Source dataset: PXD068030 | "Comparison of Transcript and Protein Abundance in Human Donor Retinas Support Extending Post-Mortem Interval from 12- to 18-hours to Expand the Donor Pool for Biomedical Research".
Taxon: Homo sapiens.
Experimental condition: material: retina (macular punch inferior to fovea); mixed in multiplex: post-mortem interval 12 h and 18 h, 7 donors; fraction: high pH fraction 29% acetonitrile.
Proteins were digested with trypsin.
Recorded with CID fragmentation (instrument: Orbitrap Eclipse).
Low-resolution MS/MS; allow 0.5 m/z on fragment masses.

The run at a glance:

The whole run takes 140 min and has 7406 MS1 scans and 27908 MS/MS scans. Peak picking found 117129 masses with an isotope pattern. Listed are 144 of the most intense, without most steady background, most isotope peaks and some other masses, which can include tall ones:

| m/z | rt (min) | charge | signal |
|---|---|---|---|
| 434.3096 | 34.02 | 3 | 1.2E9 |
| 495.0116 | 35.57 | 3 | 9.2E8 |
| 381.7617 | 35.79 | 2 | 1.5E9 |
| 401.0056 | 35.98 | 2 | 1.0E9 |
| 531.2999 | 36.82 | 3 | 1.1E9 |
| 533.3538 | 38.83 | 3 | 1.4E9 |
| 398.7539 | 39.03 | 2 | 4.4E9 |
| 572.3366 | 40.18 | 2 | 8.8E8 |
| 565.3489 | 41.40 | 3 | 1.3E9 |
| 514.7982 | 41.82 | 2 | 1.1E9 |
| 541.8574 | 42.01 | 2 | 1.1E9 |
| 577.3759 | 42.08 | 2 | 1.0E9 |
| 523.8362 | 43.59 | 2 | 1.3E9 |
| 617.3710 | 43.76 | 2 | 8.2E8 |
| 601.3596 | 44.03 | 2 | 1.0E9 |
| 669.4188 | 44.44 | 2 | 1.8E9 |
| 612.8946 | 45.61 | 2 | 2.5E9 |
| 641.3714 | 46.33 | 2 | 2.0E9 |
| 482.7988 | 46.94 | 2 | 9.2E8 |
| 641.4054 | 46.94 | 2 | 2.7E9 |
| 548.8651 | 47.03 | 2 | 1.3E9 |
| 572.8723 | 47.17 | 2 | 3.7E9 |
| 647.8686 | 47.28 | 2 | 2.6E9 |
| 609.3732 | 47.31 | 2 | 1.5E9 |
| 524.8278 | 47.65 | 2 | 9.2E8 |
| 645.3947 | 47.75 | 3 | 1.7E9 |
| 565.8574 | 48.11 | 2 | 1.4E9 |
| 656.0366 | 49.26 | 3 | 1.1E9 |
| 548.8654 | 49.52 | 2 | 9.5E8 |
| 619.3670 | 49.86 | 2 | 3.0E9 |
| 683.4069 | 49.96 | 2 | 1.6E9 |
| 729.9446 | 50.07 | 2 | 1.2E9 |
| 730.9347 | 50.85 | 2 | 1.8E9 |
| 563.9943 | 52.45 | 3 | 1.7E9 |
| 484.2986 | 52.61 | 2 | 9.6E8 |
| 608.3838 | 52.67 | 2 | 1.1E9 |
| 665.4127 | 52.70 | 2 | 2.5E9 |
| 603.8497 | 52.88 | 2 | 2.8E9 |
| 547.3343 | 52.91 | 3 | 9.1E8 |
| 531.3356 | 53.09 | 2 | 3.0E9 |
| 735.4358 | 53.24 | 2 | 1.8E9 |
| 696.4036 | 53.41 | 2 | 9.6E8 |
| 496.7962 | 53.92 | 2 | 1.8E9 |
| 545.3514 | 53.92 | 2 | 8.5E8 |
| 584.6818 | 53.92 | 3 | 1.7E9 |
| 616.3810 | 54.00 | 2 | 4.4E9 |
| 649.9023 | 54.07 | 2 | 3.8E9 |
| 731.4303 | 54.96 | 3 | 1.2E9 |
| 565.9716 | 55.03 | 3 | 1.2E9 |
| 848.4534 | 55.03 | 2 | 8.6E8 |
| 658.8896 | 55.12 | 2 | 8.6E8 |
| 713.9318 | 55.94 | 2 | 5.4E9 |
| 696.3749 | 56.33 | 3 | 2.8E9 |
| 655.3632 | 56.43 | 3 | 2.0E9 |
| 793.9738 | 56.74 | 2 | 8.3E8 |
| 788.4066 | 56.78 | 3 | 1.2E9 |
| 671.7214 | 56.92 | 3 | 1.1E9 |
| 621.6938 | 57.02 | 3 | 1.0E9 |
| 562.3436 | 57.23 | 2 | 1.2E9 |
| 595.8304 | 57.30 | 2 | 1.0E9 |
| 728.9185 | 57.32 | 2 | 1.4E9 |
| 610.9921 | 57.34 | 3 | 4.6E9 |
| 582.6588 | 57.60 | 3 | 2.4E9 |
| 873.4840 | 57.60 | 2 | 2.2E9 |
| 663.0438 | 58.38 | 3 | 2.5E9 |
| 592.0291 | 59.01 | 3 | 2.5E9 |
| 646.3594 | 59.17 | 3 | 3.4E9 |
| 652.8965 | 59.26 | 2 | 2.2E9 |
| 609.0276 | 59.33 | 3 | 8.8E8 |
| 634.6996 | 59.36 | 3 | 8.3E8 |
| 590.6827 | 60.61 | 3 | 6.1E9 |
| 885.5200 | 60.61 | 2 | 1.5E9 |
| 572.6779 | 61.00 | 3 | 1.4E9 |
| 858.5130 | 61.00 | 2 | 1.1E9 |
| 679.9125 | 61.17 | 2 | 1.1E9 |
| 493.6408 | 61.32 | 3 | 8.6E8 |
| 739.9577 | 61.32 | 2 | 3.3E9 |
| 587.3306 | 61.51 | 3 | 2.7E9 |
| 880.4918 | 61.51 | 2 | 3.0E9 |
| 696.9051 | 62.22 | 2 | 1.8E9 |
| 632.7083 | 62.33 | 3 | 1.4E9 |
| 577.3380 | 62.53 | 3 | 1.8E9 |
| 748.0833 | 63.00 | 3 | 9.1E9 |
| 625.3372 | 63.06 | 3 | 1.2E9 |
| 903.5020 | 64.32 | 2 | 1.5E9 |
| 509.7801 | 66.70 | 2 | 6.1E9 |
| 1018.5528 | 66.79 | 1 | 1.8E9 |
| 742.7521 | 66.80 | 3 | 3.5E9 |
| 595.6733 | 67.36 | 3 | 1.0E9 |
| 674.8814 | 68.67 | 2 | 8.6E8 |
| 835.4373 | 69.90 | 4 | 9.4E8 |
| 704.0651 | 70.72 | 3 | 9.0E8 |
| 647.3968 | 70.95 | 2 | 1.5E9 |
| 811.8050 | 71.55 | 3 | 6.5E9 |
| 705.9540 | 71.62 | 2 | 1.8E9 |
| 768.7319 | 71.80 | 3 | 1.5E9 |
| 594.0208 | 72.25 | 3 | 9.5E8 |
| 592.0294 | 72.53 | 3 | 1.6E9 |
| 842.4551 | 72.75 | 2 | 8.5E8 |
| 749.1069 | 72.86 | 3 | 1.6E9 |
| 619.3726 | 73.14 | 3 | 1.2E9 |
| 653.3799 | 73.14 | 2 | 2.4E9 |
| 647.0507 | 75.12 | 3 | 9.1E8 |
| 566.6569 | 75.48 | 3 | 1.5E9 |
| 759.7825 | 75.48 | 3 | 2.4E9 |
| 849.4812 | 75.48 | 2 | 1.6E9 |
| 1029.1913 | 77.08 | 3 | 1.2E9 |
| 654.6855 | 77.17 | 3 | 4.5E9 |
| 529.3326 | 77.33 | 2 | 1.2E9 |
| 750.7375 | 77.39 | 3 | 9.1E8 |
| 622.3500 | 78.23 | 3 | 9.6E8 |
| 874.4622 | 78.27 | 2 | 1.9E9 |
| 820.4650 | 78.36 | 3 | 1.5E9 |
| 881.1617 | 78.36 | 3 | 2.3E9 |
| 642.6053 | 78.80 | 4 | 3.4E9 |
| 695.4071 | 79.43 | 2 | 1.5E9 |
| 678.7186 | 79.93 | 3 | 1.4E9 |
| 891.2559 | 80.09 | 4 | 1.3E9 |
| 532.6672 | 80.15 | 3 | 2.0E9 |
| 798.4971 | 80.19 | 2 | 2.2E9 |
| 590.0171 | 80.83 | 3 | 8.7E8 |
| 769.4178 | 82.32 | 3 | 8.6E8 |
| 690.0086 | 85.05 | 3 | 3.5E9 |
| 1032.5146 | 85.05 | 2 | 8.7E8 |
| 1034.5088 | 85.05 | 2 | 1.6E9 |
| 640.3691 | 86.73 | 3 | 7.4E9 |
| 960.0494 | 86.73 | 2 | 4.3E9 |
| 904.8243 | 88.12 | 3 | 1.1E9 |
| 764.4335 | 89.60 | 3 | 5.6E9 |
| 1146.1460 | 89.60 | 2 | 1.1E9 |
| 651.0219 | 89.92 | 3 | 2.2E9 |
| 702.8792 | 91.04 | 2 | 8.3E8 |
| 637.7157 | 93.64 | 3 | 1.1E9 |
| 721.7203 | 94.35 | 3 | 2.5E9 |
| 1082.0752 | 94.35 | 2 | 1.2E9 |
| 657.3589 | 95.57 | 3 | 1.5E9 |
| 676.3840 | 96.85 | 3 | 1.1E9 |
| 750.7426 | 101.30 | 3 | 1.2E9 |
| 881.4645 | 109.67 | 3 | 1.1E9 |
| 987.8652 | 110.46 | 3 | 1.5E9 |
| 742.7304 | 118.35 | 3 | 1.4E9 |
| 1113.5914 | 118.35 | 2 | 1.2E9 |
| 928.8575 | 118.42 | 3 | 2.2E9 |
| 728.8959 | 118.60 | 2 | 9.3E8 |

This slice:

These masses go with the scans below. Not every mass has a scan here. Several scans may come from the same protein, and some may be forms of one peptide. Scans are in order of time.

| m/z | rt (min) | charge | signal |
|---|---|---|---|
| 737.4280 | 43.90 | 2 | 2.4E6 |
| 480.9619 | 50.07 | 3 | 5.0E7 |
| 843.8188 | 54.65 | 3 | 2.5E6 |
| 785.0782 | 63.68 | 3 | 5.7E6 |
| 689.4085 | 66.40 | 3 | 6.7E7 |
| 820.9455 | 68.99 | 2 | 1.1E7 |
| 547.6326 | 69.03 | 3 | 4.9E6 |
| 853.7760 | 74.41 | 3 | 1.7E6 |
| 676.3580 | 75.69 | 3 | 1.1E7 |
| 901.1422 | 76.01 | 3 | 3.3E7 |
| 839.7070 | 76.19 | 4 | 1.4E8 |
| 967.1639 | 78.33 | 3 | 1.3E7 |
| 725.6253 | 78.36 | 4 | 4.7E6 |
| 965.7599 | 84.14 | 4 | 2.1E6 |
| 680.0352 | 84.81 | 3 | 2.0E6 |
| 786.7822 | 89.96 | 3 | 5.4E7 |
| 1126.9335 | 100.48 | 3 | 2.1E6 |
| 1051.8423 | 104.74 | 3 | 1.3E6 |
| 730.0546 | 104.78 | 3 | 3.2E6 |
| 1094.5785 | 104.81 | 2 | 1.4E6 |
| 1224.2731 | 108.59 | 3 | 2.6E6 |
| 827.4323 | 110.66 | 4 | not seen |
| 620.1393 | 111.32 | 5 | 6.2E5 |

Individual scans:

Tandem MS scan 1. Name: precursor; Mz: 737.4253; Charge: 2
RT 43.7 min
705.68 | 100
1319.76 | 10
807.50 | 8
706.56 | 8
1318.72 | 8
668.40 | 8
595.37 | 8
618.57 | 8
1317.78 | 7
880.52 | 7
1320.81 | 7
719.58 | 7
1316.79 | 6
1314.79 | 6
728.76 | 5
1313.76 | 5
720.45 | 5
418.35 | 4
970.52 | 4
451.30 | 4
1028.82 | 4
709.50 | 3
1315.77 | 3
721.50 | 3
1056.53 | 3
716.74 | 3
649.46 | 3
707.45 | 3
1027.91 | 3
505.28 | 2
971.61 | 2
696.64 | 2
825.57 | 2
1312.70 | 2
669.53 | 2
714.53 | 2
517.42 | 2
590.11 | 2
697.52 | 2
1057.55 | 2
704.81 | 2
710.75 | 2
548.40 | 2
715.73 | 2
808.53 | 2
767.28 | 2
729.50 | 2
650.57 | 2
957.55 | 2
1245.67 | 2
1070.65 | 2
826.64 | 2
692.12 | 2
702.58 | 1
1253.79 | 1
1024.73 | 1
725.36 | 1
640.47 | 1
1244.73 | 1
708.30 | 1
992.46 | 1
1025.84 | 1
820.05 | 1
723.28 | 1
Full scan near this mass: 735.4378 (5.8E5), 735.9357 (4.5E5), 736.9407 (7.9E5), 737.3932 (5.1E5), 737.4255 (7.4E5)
Proposed peptide: [TMTpro]-IVMNM[Oxidation]NK[TMTpro]
Conf.: tentative, 60%
Also possible: [TMTpro]-IVM[Oxidation]NMNK[TMTpro] (speculative, 30%)
From: Very-long-chain 3-oxoacyl-CoA reductase (HSD17B12, Q53GQ0)
Assigned peaks under the best match:
b(1)	418.35
y(1)	451.30
y(6)	1056.53
b(2)	517.42
y(6) isotope	1057.55

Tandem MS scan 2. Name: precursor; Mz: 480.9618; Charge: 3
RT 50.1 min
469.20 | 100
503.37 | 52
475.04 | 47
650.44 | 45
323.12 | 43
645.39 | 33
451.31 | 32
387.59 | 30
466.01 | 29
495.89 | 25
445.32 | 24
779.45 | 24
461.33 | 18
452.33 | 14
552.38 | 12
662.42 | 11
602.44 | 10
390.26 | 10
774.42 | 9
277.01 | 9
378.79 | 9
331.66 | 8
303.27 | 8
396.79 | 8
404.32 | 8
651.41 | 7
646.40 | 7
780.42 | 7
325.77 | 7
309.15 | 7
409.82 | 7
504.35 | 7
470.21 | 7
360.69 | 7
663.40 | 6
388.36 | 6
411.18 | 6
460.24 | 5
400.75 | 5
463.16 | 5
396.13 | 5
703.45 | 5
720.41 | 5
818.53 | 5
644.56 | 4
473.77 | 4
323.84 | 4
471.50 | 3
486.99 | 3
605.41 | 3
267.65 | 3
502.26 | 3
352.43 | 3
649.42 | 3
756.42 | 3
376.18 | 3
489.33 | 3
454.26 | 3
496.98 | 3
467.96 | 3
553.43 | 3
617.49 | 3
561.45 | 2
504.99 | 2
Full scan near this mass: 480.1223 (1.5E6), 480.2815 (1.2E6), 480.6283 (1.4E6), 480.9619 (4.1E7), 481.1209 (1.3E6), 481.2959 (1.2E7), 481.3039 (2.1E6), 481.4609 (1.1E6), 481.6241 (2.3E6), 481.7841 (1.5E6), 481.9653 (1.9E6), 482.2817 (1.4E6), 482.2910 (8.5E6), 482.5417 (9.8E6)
Proposed peptide: [TMTpro]-EDLRATK[TMTpro]
Conf.: fair, 75%
Also possible: [TMTpro]-GQTARATK[TMTpro] (speculative, 20%)
From: Cingulin (CGN, Q9P2M7), if the peptide is right
Assigned peaks under the best match:
prec-H2O³⁺	475.04
y(1)	451.31
b(6)²⁺	495.89
b(5)²⁺	445.32
y(4)	779.45
y(2)	552.38
b(3)	662.42
y(4)²⁺	390.26
y(2)²⁺	277.01
y(4) isotope	780.42
b(4)	818.53
y(3)-H2O	605.41
y(2) isotope	553.43

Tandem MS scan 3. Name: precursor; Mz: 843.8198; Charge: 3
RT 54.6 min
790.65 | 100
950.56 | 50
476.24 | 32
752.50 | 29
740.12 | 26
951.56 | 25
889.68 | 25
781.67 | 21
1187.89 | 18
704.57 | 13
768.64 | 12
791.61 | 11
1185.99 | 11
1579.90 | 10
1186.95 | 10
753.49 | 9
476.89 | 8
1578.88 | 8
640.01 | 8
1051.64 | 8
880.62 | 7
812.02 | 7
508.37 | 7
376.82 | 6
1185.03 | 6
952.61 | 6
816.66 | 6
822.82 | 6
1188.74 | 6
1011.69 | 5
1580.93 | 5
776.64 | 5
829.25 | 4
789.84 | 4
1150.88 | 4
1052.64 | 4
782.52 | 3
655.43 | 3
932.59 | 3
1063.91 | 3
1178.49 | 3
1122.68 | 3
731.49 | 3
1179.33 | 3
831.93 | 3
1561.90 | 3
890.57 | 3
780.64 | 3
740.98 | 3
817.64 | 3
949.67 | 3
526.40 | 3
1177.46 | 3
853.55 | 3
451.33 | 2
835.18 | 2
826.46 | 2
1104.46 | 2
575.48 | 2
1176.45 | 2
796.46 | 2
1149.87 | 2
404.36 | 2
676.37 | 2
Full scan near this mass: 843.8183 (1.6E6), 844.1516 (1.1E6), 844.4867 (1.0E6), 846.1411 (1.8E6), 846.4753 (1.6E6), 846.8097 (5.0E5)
Proposed peptide: [TMTpro]-VK[TMTpro]DPTEEATPTPFGK[TMTpro]
Conf.: firm, 99%
From: Rab3 GTPase-activating protein non-catalytic subunit (RAB3GAP2, Q9H2M9)
Assigned peaks:
b(9)²⁺	790.65
y(6)	950.56
b(3)²⁺	476.24
y(4)	752.50
b(8)²⁺	740.12
b(11)²⁺	889.68
b(9)-H2O²⁺ or y(12)-NH3²⁺	781.67
b(7)²⁺	704.57
b(9)	1579.90
y(4) isotope	753.49
y(12)	1578.88
b(6)²⁺	640.01
y(7)	1051.64
y(2)	508.37
y(4)²⁺	376.82
b(13)²⁺	1011.69
b(9) isotope	1580.93
y(7) isotope	1052.64
y(3)	655.43
y(6)-H2O	932.59
y(8)	1122.68
y(7)²⁺	526.40
y(5)	853.55
y(1)	451.33
b(5)²⁺	575.48
b(5)	1149.87
b(1)	404.36

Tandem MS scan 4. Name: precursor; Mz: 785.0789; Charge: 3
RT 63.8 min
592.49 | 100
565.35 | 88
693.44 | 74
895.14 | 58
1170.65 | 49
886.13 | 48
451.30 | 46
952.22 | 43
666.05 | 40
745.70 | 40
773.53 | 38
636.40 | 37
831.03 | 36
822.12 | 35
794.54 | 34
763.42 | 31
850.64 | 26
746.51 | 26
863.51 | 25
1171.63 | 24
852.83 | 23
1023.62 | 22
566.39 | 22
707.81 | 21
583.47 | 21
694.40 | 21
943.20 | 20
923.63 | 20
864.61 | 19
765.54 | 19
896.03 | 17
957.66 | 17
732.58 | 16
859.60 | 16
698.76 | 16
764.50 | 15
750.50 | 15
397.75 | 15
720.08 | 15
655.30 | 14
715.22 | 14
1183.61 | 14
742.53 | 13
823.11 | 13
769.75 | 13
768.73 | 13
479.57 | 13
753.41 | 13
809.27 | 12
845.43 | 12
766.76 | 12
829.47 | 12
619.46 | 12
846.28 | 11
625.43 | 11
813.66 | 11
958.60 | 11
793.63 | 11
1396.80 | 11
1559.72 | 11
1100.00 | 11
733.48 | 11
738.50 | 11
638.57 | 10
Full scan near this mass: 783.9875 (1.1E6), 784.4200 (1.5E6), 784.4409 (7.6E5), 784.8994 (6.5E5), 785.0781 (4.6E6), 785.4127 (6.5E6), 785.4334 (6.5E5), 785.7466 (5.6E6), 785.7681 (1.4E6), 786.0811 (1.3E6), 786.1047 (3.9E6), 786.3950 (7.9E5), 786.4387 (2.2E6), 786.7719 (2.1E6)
Proposed peptide: ITHSPLTIC[Carbamidomethyl]FPEYTGANK[TMTpro]
Conf.: firm, 99%
From: Guanine nucleotide-binding protein G(i) subunit alpha-2 (GNAI2, P04899)
Assigned peaks:
y(8)²⁺	592.49
y(2)	565.35
y(4)	693.44
b(16)²⁺	895.14
b(10)	1170.65
b(16)-H2O²⁺	886.13
y(1)	451.30
b(17)²⁺	952.22
y(9)²⁺	666.05
y(10)²⁺	745.70
y(3)	636.40
b(14)²⁺	831.03
b(14)-H2O²⁺	822.12
y(5)	794.54
b(15)-H2O²⁺	850.64
b(8)	863.51
b(10) isotope	1171.63
y(12)²⁺	852.83
b(9)	1023.62
y(2) isotope	566.39
y(4) isotope	694.40
b(17)-H2O²⁺	943.20
y(6)	957.66
b(15)²⁺	859.60
b(12)²⁺	698.76
b(7)	750.50
y(5)²⁺	397.75
y(8)	1183.61
y(6)²⁺	479.57
b(8)-H2O	845.43
b(11)-H2O²⁺	625.43
y(6) isotope	958.60
b(12)	1396.80
b(13)	1559.72

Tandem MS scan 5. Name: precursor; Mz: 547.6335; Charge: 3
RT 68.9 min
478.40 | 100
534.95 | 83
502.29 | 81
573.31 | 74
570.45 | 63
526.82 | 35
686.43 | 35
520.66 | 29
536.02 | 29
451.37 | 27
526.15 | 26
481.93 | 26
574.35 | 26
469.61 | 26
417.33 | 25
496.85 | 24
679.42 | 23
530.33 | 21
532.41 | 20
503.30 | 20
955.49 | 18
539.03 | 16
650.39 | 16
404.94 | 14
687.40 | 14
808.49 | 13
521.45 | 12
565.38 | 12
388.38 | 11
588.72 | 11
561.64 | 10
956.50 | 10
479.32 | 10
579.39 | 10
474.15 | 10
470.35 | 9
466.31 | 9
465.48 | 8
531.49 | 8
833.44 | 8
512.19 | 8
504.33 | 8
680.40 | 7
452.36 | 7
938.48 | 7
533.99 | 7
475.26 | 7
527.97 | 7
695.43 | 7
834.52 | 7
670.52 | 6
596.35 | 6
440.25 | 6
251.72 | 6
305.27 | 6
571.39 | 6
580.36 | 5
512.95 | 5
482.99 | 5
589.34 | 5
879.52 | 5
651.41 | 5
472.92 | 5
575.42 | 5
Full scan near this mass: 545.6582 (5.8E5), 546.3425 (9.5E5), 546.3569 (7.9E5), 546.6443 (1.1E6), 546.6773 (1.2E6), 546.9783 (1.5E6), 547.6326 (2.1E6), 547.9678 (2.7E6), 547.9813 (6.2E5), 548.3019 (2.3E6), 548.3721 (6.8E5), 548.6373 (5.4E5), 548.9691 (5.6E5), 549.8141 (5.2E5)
Proposed peptide: [TMTpro]-FLNEM[Oxidation]IAPVMR
Conf.: firm, 99%
From: Prenylcysteine oxidase 1 (PCYOX1, Q9UHG3)
Assigned peaks:
b(5)²⁺	478.40
b(6)²⁺	534.95
y(4)	502.29
y(5)	573.31
b(7)²⁺	570.45
y(6)	686.43
y(8)²⁺	481.93
y(5) isotope	574.35
y(7)²⁺	417.33
b(3)	679.42
y(4) isotope	503.30
b(5)	955.49
y(9)²⁺	539.03
y(6) isotope	687.40
b(4)	808.49
b(2)	565.38
b(5) isotope	956.50
y(7)	833.44
b(3) isotope	680.40
b(5)-NH3	938.48
y(4)²⁺	251.72

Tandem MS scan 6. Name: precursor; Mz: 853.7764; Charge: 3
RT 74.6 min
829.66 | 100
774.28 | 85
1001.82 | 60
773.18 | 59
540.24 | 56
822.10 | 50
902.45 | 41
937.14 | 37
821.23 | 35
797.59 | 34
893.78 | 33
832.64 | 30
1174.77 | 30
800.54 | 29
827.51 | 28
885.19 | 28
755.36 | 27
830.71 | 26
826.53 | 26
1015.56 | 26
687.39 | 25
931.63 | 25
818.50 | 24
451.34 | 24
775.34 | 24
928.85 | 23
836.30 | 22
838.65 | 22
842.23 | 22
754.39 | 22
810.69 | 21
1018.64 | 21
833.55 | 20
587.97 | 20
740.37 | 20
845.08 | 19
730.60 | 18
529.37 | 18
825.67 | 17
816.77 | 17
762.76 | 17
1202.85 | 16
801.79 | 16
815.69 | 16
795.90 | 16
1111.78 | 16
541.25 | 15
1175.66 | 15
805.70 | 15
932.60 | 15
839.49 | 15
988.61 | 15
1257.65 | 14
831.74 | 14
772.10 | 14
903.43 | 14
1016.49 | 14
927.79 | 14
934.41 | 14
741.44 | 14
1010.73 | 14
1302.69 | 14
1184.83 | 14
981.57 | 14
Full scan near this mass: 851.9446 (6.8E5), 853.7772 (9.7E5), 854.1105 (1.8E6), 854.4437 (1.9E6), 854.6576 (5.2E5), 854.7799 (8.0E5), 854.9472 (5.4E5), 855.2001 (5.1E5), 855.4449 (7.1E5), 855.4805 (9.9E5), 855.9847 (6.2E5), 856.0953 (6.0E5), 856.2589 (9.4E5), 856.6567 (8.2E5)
Proposed peptide: [TMTpro]-QLANSLSGVQNQLQSFN[Deamidated]SYR
Conf.: good, 90%
From: Spectrin beta chain, non-erythrocytic 2 (SPTBN2, O15020)
Assigned peaks:
b(13)²⁺	829.66
y(6)	774.28
b(16)-H2O²⁺	1001.82
b(12)²⁺	773.18
y(4)	540.24
y(7)	902.45
b(15)²⁺	937.14
b(14)²⁺	893.78
b(9)	1174.77
b(5)-H2O	800.54
y(8)	1015.56
y(5)	687.39
b(6)	931.63
b(5)	818.50
y(6) isotope	775.34
b(7)	1018.64
b(2)-NH3	529.37
b(18)²⁺	1111.78
y(4) isotope	541.25
b(9) isotope	1175.66
b(6) isotope	932.60
y(10)	1257.65
y(7) isotope	903.43
y(8) isotope	1016.49
b(16)²⁺	1010.73
b(10)	1302.69

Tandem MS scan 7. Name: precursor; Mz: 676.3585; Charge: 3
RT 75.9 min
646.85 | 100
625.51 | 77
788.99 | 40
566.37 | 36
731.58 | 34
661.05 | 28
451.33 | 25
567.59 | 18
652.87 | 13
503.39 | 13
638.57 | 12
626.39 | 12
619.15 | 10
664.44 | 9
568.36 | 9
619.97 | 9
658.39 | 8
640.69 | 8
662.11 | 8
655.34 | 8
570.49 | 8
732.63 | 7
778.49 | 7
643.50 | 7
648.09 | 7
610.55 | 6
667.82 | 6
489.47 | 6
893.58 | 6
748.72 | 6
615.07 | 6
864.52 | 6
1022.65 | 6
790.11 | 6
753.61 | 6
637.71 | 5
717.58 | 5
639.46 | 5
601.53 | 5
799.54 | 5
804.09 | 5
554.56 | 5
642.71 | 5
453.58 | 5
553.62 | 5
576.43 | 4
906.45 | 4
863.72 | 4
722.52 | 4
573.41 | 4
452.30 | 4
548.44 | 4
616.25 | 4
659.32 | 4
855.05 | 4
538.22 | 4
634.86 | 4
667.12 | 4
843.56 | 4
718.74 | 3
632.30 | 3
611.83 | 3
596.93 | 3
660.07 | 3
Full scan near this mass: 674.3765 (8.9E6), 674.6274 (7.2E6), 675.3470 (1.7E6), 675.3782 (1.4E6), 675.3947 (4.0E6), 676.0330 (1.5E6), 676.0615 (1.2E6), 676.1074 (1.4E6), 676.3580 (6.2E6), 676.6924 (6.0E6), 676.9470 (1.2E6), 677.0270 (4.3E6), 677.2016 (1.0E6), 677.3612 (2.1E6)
Proposed peptide: [TMTpro]-M[Oxidation]HMWVEDVLDK[TMTpro]
Conf.: fair, 65%
Also possible: [TMTpro]-MHM[Oxidation]WVEDVLDK[TMTpro] (speculative, 35%)
From: Prenylcysteine oxidase 1 (PCYOX1, Q9UHG3)
Assigned peaks under the best match:
b(7)²⁺	625.51
y(2)	566.37
b(9)²⁺	731.58
y(1)	451.33
b(5)²⁺	503.39
y(4)	778.49
y(5)	893.58
y(6)	1022.65
b(4)	906.45

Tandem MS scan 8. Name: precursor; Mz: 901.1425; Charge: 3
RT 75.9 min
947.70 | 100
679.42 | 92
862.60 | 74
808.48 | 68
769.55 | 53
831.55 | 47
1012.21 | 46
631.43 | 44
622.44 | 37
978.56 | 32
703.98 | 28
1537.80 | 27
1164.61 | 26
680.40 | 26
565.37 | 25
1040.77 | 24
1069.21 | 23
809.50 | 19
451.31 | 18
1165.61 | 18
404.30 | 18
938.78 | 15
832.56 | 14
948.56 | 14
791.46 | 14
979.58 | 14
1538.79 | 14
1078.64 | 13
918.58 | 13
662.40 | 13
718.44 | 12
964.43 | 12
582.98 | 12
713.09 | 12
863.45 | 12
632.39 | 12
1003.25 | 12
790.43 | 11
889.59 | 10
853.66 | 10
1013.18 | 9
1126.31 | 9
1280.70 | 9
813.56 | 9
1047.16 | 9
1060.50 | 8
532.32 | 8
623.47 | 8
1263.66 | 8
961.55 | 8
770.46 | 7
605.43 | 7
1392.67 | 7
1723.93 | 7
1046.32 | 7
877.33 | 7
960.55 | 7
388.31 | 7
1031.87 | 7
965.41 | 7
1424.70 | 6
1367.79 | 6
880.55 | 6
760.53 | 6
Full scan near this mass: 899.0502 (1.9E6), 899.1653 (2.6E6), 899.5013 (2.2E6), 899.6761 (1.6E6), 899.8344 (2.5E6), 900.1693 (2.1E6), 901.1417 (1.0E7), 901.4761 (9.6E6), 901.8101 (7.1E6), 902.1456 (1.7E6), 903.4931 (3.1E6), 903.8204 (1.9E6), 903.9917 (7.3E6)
Proposed peptide: [TMTpro]-VGAVSLSC[Carbamidomethyl]SDSGLWAVEGGNK[TMTpro]
Conf.: firm, 99%
From: Prenylcysteine oxidase 1 (PCYOX1, Q9UHG3)
Assigned peaks:
b(16)²⁺	947.70
y(4)	679.42
b(14)²⁺	862.60
y(5)	808.48
b(13)²⁺	769.55
b(6)	831.55
b(17)²⁺	1012.21
b(4)	631.43
y(3)	622.44
y(7)	978.56
b(12)-H2O²⁺	703.98
b(13)	1537.80
y(8)	1164.61
y(4) isotope	680.40
y(2)	565.37
b(18)²⁺	1040.77
b(19)²⁺	1069.21
y(5) isotope	809.50
y(1)	451.31
b(1)	404.30
b(16)-H2O²⁺	938.78
b(6) isotope	832.56
y(5)-NH3	791.46
y(7) isotope	979.58
b(13) isotope	1538.79
b(8)	1078.64
b(7)	918.58
y(4)-NH3	662.40
b(5)	718.44
y(8)²⁺	582.98
b(12)²⁺	713.09
b(4) isotope	632.39
b(17)-H2O²⁺	1003.25
y(5)-H2O	790.43
b(14)-H2O²⁺	853.66
b(20)²⁺	1126.31
b(10)	1280.70
b(6)-H2O	813.56
b(3)	532.32
y(3) isotope	623.47
y(7)-NH3	961.55
y(3)-NH3	605.43
b(14)	1723.93
y(7)-H2O	960.55
b(12)	1424.70
b(11)	1367.79

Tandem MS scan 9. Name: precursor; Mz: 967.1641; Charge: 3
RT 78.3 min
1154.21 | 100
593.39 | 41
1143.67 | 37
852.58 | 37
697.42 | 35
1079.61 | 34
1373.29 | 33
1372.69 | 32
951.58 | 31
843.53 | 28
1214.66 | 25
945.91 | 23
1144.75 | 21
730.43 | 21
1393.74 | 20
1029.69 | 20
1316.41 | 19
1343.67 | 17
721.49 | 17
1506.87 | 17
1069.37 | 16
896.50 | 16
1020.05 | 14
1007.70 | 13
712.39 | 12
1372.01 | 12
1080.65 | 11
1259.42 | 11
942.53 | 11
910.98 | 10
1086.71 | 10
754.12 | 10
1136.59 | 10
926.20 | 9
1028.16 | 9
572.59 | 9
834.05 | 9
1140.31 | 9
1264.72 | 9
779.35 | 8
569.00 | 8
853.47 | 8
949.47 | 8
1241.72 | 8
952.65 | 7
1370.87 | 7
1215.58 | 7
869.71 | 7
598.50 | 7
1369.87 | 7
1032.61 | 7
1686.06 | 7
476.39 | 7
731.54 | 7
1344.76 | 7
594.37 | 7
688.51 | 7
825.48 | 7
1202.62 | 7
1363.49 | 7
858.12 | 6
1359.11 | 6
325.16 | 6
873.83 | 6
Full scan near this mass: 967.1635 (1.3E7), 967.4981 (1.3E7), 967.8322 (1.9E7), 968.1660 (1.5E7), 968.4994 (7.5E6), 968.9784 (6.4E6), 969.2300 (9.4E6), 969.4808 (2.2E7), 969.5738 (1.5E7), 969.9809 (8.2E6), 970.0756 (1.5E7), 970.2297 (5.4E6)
Proposed peptide: [TMTpro]-LATMMVQGQEYEAGGSVIHPLNLH
Conf.: firm, 99%
From: Prenylcysteine oxidase 1 (PCYOX1, Q9UHG3)
Assigned peaks:
b(19)²⁺	1154.21
y(5)	593.39
y(11)	1143.67
b(5)	852.58
b(10)²⁺	697.42
b(7)	1079.61
b(23)²⁺	1372.69
b(6)	951.58
y(7)	843.53
y(12)	1214.66
y(11) isotope	1144.75
y(6)	730.43
b(10)	1393.74
y(9)	1029.69
b(22)²⁺	1316.41
y(13)	1343.67
b(4)	721.49
y(14)	1506.87
b(17)-H2O²⁺	1020.05
y(6)-H2O	712.39
b(7) isotope	1080.65
b(21)²⁺	1259.42
y(8)	942.53
y(17)²⁺	910.98
y(10)	1086.71
y(14)²⁺	754.12
b(8)	1136.59
y(11)²⁺	572.59
b(9)	1264.72
b(8)²⁺	569.00
b(5) isotope	853.47
y(23)²⁺	1241.72
b(6) isotope	952.65
y(12) isotope	1215.58
b(6)²⁺	476.39
y(6) isotope	731.54
y(13) isotope	1344.76
y(5) isotope	594.37
y(7)-H2O	825.48
b(20)²⁺	1202.62

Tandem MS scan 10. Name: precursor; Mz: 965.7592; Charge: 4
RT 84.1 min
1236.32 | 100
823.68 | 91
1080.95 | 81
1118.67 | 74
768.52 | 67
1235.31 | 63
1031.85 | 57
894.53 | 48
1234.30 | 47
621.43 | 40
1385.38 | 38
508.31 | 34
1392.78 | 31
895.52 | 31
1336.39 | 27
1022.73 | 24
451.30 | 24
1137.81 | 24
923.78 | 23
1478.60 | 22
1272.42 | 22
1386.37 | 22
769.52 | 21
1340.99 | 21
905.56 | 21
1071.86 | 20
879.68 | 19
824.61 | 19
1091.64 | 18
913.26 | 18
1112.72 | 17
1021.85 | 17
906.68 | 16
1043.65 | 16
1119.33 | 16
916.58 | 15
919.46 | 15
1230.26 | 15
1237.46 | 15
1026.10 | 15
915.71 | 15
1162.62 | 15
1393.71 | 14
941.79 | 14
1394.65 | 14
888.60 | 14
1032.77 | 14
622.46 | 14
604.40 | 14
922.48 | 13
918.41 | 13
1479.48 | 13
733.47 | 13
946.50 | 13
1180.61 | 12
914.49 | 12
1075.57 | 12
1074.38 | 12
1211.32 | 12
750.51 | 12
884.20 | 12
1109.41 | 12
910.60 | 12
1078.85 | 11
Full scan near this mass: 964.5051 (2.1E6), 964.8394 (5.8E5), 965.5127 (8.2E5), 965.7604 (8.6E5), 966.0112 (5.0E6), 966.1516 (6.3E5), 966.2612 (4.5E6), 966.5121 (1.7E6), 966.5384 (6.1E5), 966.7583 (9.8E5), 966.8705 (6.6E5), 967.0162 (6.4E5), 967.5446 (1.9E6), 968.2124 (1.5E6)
Proposed peptide: [TMTpro]-SLVESVSSSPN[Deamidated]K[TMTpro]ESNEEEQVWHFLGK[TMTpro]
Conf.: good, 85%
Also possible: [TMTpro]-SLVESVSSSPNK[TMTpro]ESN[Deamidated]EEEQVWHFLGK[TMTpro] (speculative, 5%)
From: Inorganic pyrophosphatase 2, mitochondrial (PPA2, Q9H2U2)
Assigned peaks under the best match:
y(15)³⁺	823.68
y(4)	768.52
b(22)³⁺	1031.85
y(17)³⁺	894.53
y(3)	621.43
b(20)²⁺	1385.38
y(2)	508.31
b(11)	1392.78
y(1)	451.30
y(4) isotope	769.52
y(17)²⁺	1340.99
y(5)	905.56
y(6)	1091.64
b(12)²⁺	913.26
b(6)	919.46
b(9)-H2O	1162.62
b(11) isotope	1393.71
y(3) isotope	622.46
b(3)	604.40
b(4)	733.47
b(9)	1180.61
b(8)-H2O	1075.57
y(4)-H2O	750.51
y(12)²⁺	910.60

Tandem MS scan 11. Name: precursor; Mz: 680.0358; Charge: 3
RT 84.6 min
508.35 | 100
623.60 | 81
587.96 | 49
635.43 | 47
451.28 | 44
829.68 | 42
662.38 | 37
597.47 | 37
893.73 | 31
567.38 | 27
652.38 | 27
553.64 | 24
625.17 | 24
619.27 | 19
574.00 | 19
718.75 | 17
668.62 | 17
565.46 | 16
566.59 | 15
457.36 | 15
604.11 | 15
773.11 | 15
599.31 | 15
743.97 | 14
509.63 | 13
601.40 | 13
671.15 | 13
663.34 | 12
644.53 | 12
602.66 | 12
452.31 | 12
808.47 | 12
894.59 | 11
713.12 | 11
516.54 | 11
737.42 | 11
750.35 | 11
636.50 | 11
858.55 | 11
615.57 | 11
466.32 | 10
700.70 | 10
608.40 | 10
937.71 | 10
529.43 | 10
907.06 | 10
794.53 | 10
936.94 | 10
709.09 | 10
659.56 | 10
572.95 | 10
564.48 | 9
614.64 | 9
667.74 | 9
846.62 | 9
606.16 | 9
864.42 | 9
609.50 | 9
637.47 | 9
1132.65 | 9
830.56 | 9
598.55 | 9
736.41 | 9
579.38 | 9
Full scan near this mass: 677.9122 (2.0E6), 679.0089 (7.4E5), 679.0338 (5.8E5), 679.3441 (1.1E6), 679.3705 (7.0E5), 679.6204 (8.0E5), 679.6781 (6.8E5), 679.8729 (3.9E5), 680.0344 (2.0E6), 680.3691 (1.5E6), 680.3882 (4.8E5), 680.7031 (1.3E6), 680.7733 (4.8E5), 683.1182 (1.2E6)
Against scan 6, the neutral mass is about 521.22 Da lighter. Recurring here: scan 6's b(12)²⁺, b(13)²⁺, b(14)²⁺ and b(15)²⁺. Moved by the same mass: that scan's y(10) to 736.41 (y(6) here).
Proposed peptide: [TMTpro]-QLANSLSGVQNQLQSF
Conf.: tentative, 60%
From: Spectrin beta chain, non-erythrocytic 2 (SPTBN2, O15020), if the peptide is right
Assigned peaks:
b(9)²⁺	587.96
b(13)²⁺	829.68
b(14)²⁺	893.73
b(12)²⁺	773.11
b(2)-NH3 or b(8)-H2O²⁺	529.43
b(15)²⁺	936.94
b(11)²⁺	709.09
y(7)	864.42
y(6)	736.41

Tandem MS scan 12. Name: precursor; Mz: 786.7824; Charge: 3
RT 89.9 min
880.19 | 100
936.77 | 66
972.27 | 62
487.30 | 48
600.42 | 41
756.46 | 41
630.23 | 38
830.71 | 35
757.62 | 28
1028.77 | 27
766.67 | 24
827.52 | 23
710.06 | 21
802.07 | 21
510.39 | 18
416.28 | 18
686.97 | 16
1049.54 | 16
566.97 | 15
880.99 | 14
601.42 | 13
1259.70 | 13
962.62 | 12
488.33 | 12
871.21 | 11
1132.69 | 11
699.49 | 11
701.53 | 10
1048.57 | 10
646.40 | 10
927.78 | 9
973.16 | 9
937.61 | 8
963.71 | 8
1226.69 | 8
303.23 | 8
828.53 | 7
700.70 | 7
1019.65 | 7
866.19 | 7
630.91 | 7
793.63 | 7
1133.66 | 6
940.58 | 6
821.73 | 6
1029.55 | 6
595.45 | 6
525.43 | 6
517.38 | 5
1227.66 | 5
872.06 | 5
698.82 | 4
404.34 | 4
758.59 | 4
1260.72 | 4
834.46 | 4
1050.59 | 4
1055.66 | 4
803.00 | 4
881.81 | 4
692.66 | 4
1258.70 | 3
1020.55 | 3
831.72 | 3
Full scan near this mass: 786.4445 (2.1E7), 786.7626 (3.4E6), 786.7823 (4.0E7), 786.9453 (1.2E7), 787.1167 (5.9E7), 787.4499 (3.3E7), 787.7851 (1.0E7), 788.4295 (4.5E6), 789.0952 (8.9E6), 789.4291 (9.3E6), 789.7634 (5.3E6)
Proposed peptide: [TMTpro]-VIESTQGLGNDLAGVLALQR
Conf.: firm, 99%
From: Spectrin beta chain, non-erythrocytic 2 (SPTBN2, O15020)
Assigned peaks:
b(15)²⁺	880.19
b(16)²⁺	936.77
b(17)²⁺	972.27
y(4)	487.30
y(5)	600.42
y(7)	756.46
b(14)²⁺	830.71
b(18)²⁺	1028.77
b(12)²⁺	766.67
y(8)	827.52
b(11)²⁺	710.06
b(13)²⁺	802.07
b(7)²⁺	510.39
y(3)	416.28
b(8)²⁺	566.97
y(5) isotope	601.42
b(6)	962.62
y(4) isotope	488.33
b(15)-H2O²⁺	871.21
b(8)	1132.69
y(6)	699.49
b(3)	646.40
b(16)-H2O²⁺	927.78
b(6) isotope	963.71
y(12)	1226.69
y(2)	303.23
y(8) isotope	828.53
b(8) isotope	1133.66
y(9)	940.58
b(2)	517.38
y(12) isotope	1227.66
y(14)²⁺	698.82
b(1)	404.34
b(5)	834.46
y(10)	1055.66

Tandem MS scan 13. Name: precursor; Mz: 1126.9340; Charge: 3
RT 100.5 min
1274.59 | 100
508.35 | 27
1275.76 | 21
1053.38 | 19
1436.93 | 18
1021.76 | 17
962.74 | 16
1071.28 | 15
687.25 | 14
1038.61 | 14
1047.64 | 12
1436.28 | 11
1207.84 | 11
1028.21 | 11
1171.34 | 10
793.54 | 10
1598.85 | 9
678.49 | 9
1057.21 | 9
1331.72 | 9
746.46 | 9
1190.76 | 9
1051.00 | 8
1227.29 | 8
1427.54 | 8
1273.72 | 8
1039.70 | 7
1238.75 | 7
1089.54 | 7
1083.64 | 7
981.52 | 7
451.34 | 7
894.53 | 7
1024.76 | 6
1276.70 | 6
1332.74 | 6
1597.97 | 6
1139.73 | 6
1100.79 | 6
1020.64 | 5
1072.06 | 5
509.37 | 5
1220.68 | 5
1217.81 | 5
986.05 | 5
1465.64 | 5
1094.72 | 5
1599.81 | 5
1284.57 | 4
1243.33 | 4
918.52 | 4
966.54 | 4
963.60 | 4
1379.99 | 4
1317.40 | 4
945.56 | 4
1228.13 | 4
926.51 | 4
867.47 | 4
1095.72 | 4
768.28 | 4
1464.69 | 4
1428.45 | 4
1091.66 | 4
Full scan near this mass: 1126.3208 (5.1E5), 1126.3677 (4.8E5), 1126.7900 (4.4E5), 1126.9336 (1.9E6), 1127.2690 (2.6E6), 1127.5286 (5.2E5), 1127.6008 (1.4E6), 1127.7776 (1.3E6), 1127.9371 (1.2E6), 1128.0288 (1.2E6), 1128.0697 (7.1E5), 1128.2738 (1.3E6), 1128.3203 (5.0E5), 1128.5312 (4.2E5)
Proposed peptide: [TMTpro]-VWGVGN[Deamidated]EAGVGPGLGEWAVVTGSTDGIGK[TMTpro]
Conf.: good, 95%
From: Very-long-chain 3-oxoacyl-CoA reductase (HSD17B12, Q53GQ0)
Assigned peaks:
b(10)	1274.59
y(2)	508.35
b(10) isotope	1275.76
y(19)²⁺	1053.38
b(18)²⁺	1021.76
b(19)²⁺	1071.28
y(8)	1038.61
b(7)	1047.64
b(27)²⁺	1436.28
b(21)²⁺	1171.34
y(5)	793.54
b(14)	1598.85
y(4)	678.49
b(11)	1331.72
b(4)	746.46
b(22)-H2O²⁺	1190.76
y(8) isotope	1039.70
y(10)	1238.75
y(7)	981.52
y(1)	451.34
y(6)	894.53
y(18)²⁺	1024.76
b(11) isotope	1332.74
y(9)	1139.73
y(8)-H2O	1020.64
y(2) isotope	509.37
y(10)-H2O	1220.68
b(17)²⁺	986.05
b(14) isotope	1599.81
b(23)²⁺	1243.33
b(6)	918.52
y(25)²⁺	1317.40
b(28)²⁺	1464.69

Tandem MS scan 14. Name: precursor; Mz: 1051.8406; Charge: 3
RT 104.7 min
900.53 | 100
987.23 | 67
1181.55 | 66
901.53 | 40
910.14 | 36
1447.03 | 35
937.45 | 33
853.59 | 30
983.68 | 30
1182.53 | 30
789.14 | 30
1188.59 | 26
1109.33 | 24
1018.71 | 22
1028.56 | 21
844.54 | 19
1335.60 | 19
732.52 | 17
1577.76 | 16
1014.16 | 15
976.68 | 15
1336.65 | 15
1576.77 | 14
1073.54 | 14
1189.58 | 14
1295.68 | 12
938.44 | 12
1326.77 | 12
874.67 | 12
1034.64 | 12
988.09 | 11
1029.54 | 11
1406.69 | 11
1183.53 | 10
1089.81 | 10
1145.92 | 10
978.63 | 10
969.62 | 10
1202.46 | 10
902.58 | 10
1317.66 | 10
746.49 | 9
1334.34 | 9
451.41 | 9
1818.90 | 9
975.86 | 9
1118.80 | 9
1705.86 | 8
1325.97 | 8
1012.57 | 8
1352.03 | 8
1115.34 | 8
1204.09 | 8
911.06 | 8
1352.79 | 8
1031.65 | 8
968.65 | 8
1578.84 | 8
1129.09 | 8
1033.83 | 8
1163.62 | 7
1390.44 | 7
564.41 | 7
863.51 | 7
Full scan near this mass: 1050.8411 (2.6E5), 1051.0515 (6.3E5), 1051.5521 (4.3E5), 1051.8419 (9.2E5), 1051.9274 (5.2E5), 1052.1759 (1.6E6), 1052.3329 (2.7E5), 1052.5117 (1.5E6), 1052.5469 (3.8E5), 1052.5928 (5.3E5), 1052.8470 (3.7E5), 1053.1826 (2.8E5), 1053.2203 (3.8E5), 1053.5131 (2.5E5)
Proposed peptide: [TMTpro]-DWDDTPFPQGIELFC[Carbamidomethyl]QPGGWQLSR
Conf.: firm, 99%
From: Myotubularin-related protein 13 (SBF2, Q86WG5)
Assigned peaks:
y(8)	900.53
y(17)²⁺	987.23
b(7)	1181.55
y(8) isotope	901.53
b(13)²⁺	910.14
b(22)²⁺	1447.03
b(5)	937.45
b(12)²⁺	853.59
b(14)²⁺	983.68
b(7) isotope	1182.53
b(11)²⁺ or y(13)²⁺	789.14
y(10)	1188.59
y(19)²⁺	1109.33
y(9)	1028.56
b(12)-H2O²⁺	844.54
y(11)	1335.60
b(10)²⁺	732.52
y(13)	1577.76
y(11) isotope	1336.65
b(11)	1576.77
y(10) isotope	1189.58
y(15)²⁺	874.67
b(6)	1034.64
y(9) isotope	1029.54
b(9)	1406.69
y(6)	746.49
b(13)	1818.90
b(16)-H2O²⁺	1118.80
b(12)	1705.86
y(13) isotope	1578.84
b(7)-H2O	1163.62
b(21)²⁺	1390.44

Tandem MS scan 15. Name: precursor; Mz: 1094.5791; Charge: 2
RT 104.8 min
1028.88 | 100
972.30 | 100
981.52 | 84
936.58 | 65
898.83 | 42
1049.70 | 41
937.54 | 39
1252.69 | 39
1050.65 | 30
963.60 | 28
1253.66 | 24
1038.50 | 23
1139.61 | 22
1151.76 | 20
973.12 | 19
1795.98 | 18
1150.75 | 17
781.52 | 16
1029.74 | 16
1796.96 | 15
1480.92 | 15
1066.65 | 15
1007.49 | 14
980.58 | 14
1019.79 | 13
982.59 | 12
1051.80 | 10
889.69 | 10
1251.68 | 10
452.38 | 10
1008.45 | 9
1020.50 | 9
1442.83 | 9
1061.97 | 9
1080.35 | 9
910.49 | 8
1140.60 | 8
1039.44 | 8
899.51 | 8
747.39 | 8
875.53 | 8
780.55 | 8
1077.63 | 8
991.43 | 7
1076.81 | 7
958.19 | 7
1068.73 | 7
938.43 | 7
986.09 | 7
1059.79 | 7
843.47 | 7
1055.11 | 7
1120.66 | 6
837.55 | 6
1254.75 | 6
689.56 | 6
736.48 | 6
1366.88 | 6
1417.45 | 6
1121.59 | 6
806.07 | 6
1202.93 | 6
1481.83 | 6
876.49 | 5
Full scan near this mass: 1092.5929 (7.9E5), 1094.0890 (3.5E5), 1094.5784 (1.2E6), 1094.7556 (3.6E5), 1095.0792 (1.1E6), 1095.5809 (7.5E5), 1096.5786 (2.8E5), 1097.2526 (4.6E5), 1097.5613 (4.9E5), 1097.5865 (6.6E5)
Proposed peptide: [TMTpro]-FGLNTVLTTDNSDLFIN
Conf.: firm, 99%
From: Prenylcysteine oxidase 1 (PCYOX1, Q9UHG3)
Assigned peaks:
b(6)	936.58
b(7)	1049.70
y(11)	1252.69
b(7) isotope	1050.65
y(11) isotope	1253.66
y(9)	1038.50
y(10)	1139.61
b(14)	1795.98
b(8)	1150.75
b(14) isotope	1796.96
b(11)	1480.92
b(9)	1251.68
b(1)	452.38
y(9)-H2O	1020.50
y(10) isotope	1140.60
y(9) isotope	1039.44
b(5)	837.55
b(4)	736.48
b(10)	1366.88
b(11) isotope	1481.83

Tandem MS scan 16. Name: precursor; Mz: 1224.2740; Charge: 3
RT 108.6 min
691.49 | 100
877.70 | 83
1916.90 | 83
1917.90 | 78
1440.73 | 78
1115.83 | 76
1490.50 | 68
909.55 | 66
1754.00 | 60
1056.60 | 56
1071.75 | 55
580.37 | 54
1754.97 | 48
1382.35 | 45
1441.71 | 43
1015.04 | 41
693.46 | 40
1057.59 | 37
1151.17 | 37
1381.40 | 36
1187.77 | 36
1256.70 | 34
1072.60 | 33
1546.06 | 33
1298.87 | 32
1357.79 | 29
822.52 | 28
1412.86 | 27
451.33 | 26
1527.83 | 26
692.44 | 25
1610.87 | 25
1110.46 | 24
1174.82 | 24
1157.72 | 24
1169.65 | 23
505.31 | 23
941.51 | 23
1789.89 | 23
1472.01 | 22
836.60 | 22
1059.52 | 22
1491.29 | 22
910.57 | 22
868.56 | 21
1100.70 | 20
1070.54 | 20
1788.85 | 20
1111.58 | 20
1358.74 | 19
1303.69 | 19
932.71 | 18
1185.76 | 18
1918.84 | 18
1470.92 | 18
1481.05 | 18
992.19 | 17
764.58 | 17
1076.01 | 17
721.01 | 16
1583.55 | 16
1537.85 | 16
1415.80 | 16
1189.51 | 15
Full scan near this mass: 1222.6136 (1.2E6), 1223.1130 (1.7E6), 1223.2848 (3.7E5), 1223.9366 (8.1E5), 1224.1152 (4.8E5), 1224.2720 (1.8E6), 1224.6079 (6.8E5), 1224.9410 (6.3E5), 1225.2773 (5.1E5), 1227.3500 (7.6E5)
Proposed peptide: [TMTpro]-TVWPC[Carbamidomethyl]YDDVSC[Carbamidomethyl]TQPDALTSLFSEIEK[TMTpro] isolated at M+1
Conf.: firm, 98%
From: Myotubularin-related protein 13 (SBF2, Q86WG5)
Assigned peaks:
b(3)	691.49
y(13)²⁺	877.70
b(13)	1916.90
b(13) isotope	1917.90
b(9)	1440.73
y(17)²⁺	1115.83
y(23)²⁺	1490.50
y(5)	909.55
y(13)	1754.00
y(6)	1056.60
y(2)	580.37
y(13) isotope	1754.97
y(3)	693.46
y(6) isotope	1057.59
b(21)²⁺	1381.40
y(8)	1256.70
b(24)²⁺	1546.06
b(20)-H2O²⁺	1298.87
y(9)	1357.79
y(4)	822.52
y(1)	451.33
b(10)	1527.83
b(3) isotope	692.44
y(7)	1169.65
b(2)	505.31
y(14)²⁺	941.51
b(12) isotope	1789.89
y(5) isotope	910.57
y(13)-H2O²⁺	868.56
b(16)²⁺	1100.70
b(12)	1788.85
y(9) isotope	1358.74
y(14)-H2O²⁺	932.71
y(10)	1470.92
y(15)²⁺	992.19
b(10)²⁺	764.58
b(9)²⁺	721.01
y(24)²⁺	1583.55
b(22)-H2O²⁺	1415.80

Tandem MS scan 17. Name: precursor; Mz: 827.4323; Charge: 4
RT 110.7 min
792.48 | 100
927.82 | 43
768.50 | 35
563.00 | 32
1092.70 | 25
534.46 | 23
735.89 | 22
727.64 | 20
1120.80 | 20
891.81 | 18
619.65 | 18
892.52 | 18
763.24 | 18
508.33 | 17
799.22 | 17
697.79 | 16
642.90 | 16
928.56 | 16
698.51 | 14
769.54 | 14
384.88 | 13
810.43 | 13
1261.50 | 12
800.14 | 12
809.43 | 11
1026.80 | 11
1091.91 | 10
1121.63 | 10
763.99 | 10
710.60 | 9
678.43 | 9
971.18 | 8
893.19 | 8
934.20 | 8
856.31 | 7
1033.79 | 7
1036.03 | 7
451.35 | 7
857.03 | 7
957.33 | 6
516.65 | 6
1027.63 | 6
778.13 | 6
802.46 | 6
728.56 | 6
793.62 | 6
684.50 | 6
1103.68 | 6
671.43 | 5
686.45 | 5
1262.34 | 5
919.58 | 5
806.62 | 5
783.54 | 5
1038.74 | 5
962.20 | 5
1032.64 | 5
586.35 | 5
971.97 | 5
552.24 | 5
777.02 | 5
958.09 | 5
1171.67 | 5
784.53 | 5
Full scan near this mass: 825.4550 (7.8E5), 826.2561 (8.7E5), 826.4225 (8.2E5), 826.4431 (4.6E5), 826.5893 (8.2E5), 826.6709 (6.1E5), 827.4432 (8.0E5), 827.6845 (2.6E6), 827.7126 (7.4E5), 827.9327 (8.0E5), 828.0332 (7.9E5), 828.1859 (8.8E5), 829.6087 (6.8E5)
Proposed peptide: [TMTpro]-VTN[Deamidated]GELLAQYMADAASELGPTTPYGK[TMTpro]
Conf.: good, 90%
From: Endophilin-B2 (SH3GLB2, Q9NR46)
Assigned peaks:
b(15)²⁺	927.82
y(4)	768.50
y(8)²⁺	563.00
y(7)²⁺	534.46
y(11)²⁺	727.64
b(19)²⁺	1120.80
y(15)²⁺ or b(14)²⁺	891.81
y(9)²⁺	619.65
y(2)	508.33
y(4) isotope	769.54
y(4)²⁺	384.88
b(17)-H2O²⁺	1026.80
b(18)²⁺	1091.91
b(16)²⁺	971.18
y(1)	451.35
y(16)²⁺	957.33
b(8)	1103.68
y(3)	671.43
b(6)	919.58
y(17)²⁺	1038.74
b(7)	1032.64

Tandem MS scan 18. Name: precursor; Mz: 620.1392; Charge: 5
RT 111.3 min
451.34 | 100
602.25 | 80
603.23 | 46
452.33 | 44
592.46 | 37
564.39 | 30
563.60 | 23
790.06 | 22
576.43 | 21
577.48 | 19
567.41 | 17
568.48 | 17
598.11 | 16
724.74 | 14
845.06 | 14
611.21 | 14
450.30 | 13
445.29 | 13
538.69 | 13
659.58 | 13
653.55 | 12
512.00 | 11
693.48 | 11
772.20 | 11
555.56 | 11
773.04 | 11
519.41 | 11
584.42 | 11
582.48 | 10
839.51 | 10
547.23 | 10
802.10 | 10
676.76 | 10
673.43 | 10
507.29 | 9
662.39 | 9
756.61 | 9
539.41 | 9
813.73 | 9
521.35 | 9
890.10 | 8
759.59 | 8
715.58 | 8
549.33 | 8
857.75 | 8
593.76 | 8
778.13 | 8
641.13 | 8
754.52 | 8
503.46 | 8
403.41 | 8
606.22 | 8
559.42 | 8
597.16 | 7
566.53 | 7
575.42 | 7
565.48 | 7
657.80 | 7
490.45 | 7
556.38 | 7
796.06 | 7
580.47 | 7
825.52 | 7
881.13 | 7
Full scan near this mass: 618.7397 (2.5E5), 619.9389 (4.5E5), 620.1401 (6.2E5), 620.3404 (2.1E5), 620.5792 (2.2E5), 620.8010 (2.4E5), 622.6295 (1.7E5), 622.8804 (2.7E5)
Proposed peptide: [TMTpro]-LEGDSTDLSDQIAELQAQIAELK[TMTpro] isolated at M+1
Conf.: good, 90%
From: Myosin-9 (MYH9, P35579)
Assigned peaks:
y(1)	451.34
y(2)	564.39
b(12)²⁺	790.06
a(3)	576.43
y(3)	693.48
a(2)	519.41
b(2)	547.23
b(14)²⁺	890.10
y(11)²⁺	759.59
y(6)²⁺	503.46
y(2) isotope	565.48
b(13)²⁺	825.52
b(14)-H2O²⁺	881.13

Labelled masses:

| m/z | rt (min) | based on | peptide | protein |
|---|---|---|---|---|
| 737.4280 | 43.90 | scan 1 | [TMTpro]-IVMNM[Oxidation]NK[TMTpro] (site uncertain) | HSD17B12 |
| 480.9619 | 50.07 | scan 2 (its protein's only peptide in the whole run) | [TMTpro]-EDLRATK[TMTpro] (uncertain) | CGN, if the peptide is right (rests on one peptide) |
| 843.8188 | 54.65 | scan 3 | [TMTpro]-VK[TMTpro]DPTEEATPTPFGK[TMTpro] | RAB3GAP2 |
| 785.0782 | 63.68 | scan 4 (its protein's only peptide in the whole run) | ITHSPLTIC[Carbamidomethyl]FPEYTGANK[TMTpro] | GNAI2 (rests on one peptide) |
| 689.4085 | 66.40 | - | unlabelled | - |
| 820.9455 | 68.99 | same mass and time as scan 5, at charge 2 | [TMTpro]-FLNEM[Oxidation]IAPVMR | PCYOX1 |
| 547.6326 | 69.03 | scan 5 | [TMTpro]-FLNEM[Oxidation]IAPVMR | PCYOX1 |
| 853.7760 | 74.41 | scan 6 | [TMTpro]-QLANSLSGVQNQLQSFN[Deamidated]SYR | SPTBN2 |
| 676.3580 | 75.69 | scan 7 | [TMTpro]-M[Oxidation]HMWVEDVLDK[TMTpro] (site uncertain) | PCYOX1 |
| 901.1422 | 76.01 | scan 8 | [TMTpro]-VGAVSLSC[Carbamidomethyl]SDSGLWAVEGGNK[TMTpro] | PCYOX1 |
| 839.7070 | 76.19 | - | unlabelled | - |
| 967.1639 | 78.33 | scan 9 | [TMTpro]-LATMMVQGQEYEAGGSVIHPLNLH | PCYOX1 |
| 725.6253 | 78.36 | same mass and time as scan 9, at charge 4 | [TMTpro]-LATMMVQGQEYEAGGSVIHPLNLH | PCYOX1 |
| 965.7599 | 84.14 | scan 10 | [TMTpro]-SLVESVSSSPN[Deamidated]K[TMTpro]ESNEEEQVWHFLGK[TMTpro] (site uncertain) | PPA2 |
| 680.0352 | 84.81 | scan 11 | [TMTpro]-QLANSLSGVQNQLQSF (uncertain) | SPTBN2, if the peptide is right |
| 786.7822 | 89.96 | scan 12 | [TMTpro]-VIESTQGLGNDLAGVLALQR | SPTBN2 |
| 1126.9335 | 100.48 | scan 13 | [TMTpro]-VWGVGN[Deamidated]EAGVGPGLGEWAVVTGSTDGIGK[TMTpro] | HSD17B12 |
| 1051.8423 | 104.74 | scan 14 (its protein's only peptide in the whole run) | [TMTpro]-DWDDTPFPQGIELFC[Carbamidomethyl]QPGGWQLSR | SBF2 (rests on one peptide) |
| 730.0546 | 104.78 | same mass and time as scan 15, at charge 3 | [TMTpro]-FGLNTVLTTDNSDLFIN | PCYOX1 |
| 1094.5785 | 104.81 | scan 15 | [TMTpro]-FGLNTVLTTDNSDLFIN | PCYOX1 |
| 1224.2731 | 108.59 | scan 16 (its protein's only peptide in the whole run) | [TMTpro]-TVWPC[Carbamidomethyl]YDDVSC[Carbamidomethyl]TQPDALTSLFSEIEK[TMTpro] isolated at M+1 | SBF2 (rests on one peptide) |
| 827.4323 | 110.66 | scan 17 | [TMTpro]-VTN[Deamidated]GELLAQYMADAASELGPTTPYGK[TMTpro] | SH3GLB2 |
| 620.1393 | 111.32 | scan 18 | [TMTpro]-LEGDSTDLSDQIAELQAQIAELK[TMTpro] isolated at M+1 | MYH9 |

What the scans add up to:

- Scans 1 and 13: 2 peptides of Very-long-chain 3-oxoacyl-CoA reductase (HSD17B12, Q53GQ0). These scans cover residues 36-64 and 293-299 of its 312 residues.
- Scans 5, 7, 8, 9 and 15: 5 peptides of Prenylcysteine oxidase 1 (PCYOX1, Q9UHG3). These scans cover residues 75-98, 152-162, 212-222, 235-255 and 365-381 of its 505 residues.
- Scans 6 and 12: 2 peptides of Spectrin beta chain, non-erythrocytic 2 (SPTBN2, O15020). These scans cover residues 332-351 and 980-999 of its 2390 residues. Scan 11 may belong here too.
- Scans 14 and 16: 2 peptides of Myotubularin-related protein 13 (SBF2, Q86WG5). These scans cover residues 35-58 and 1623-1648 of its 1849 residues.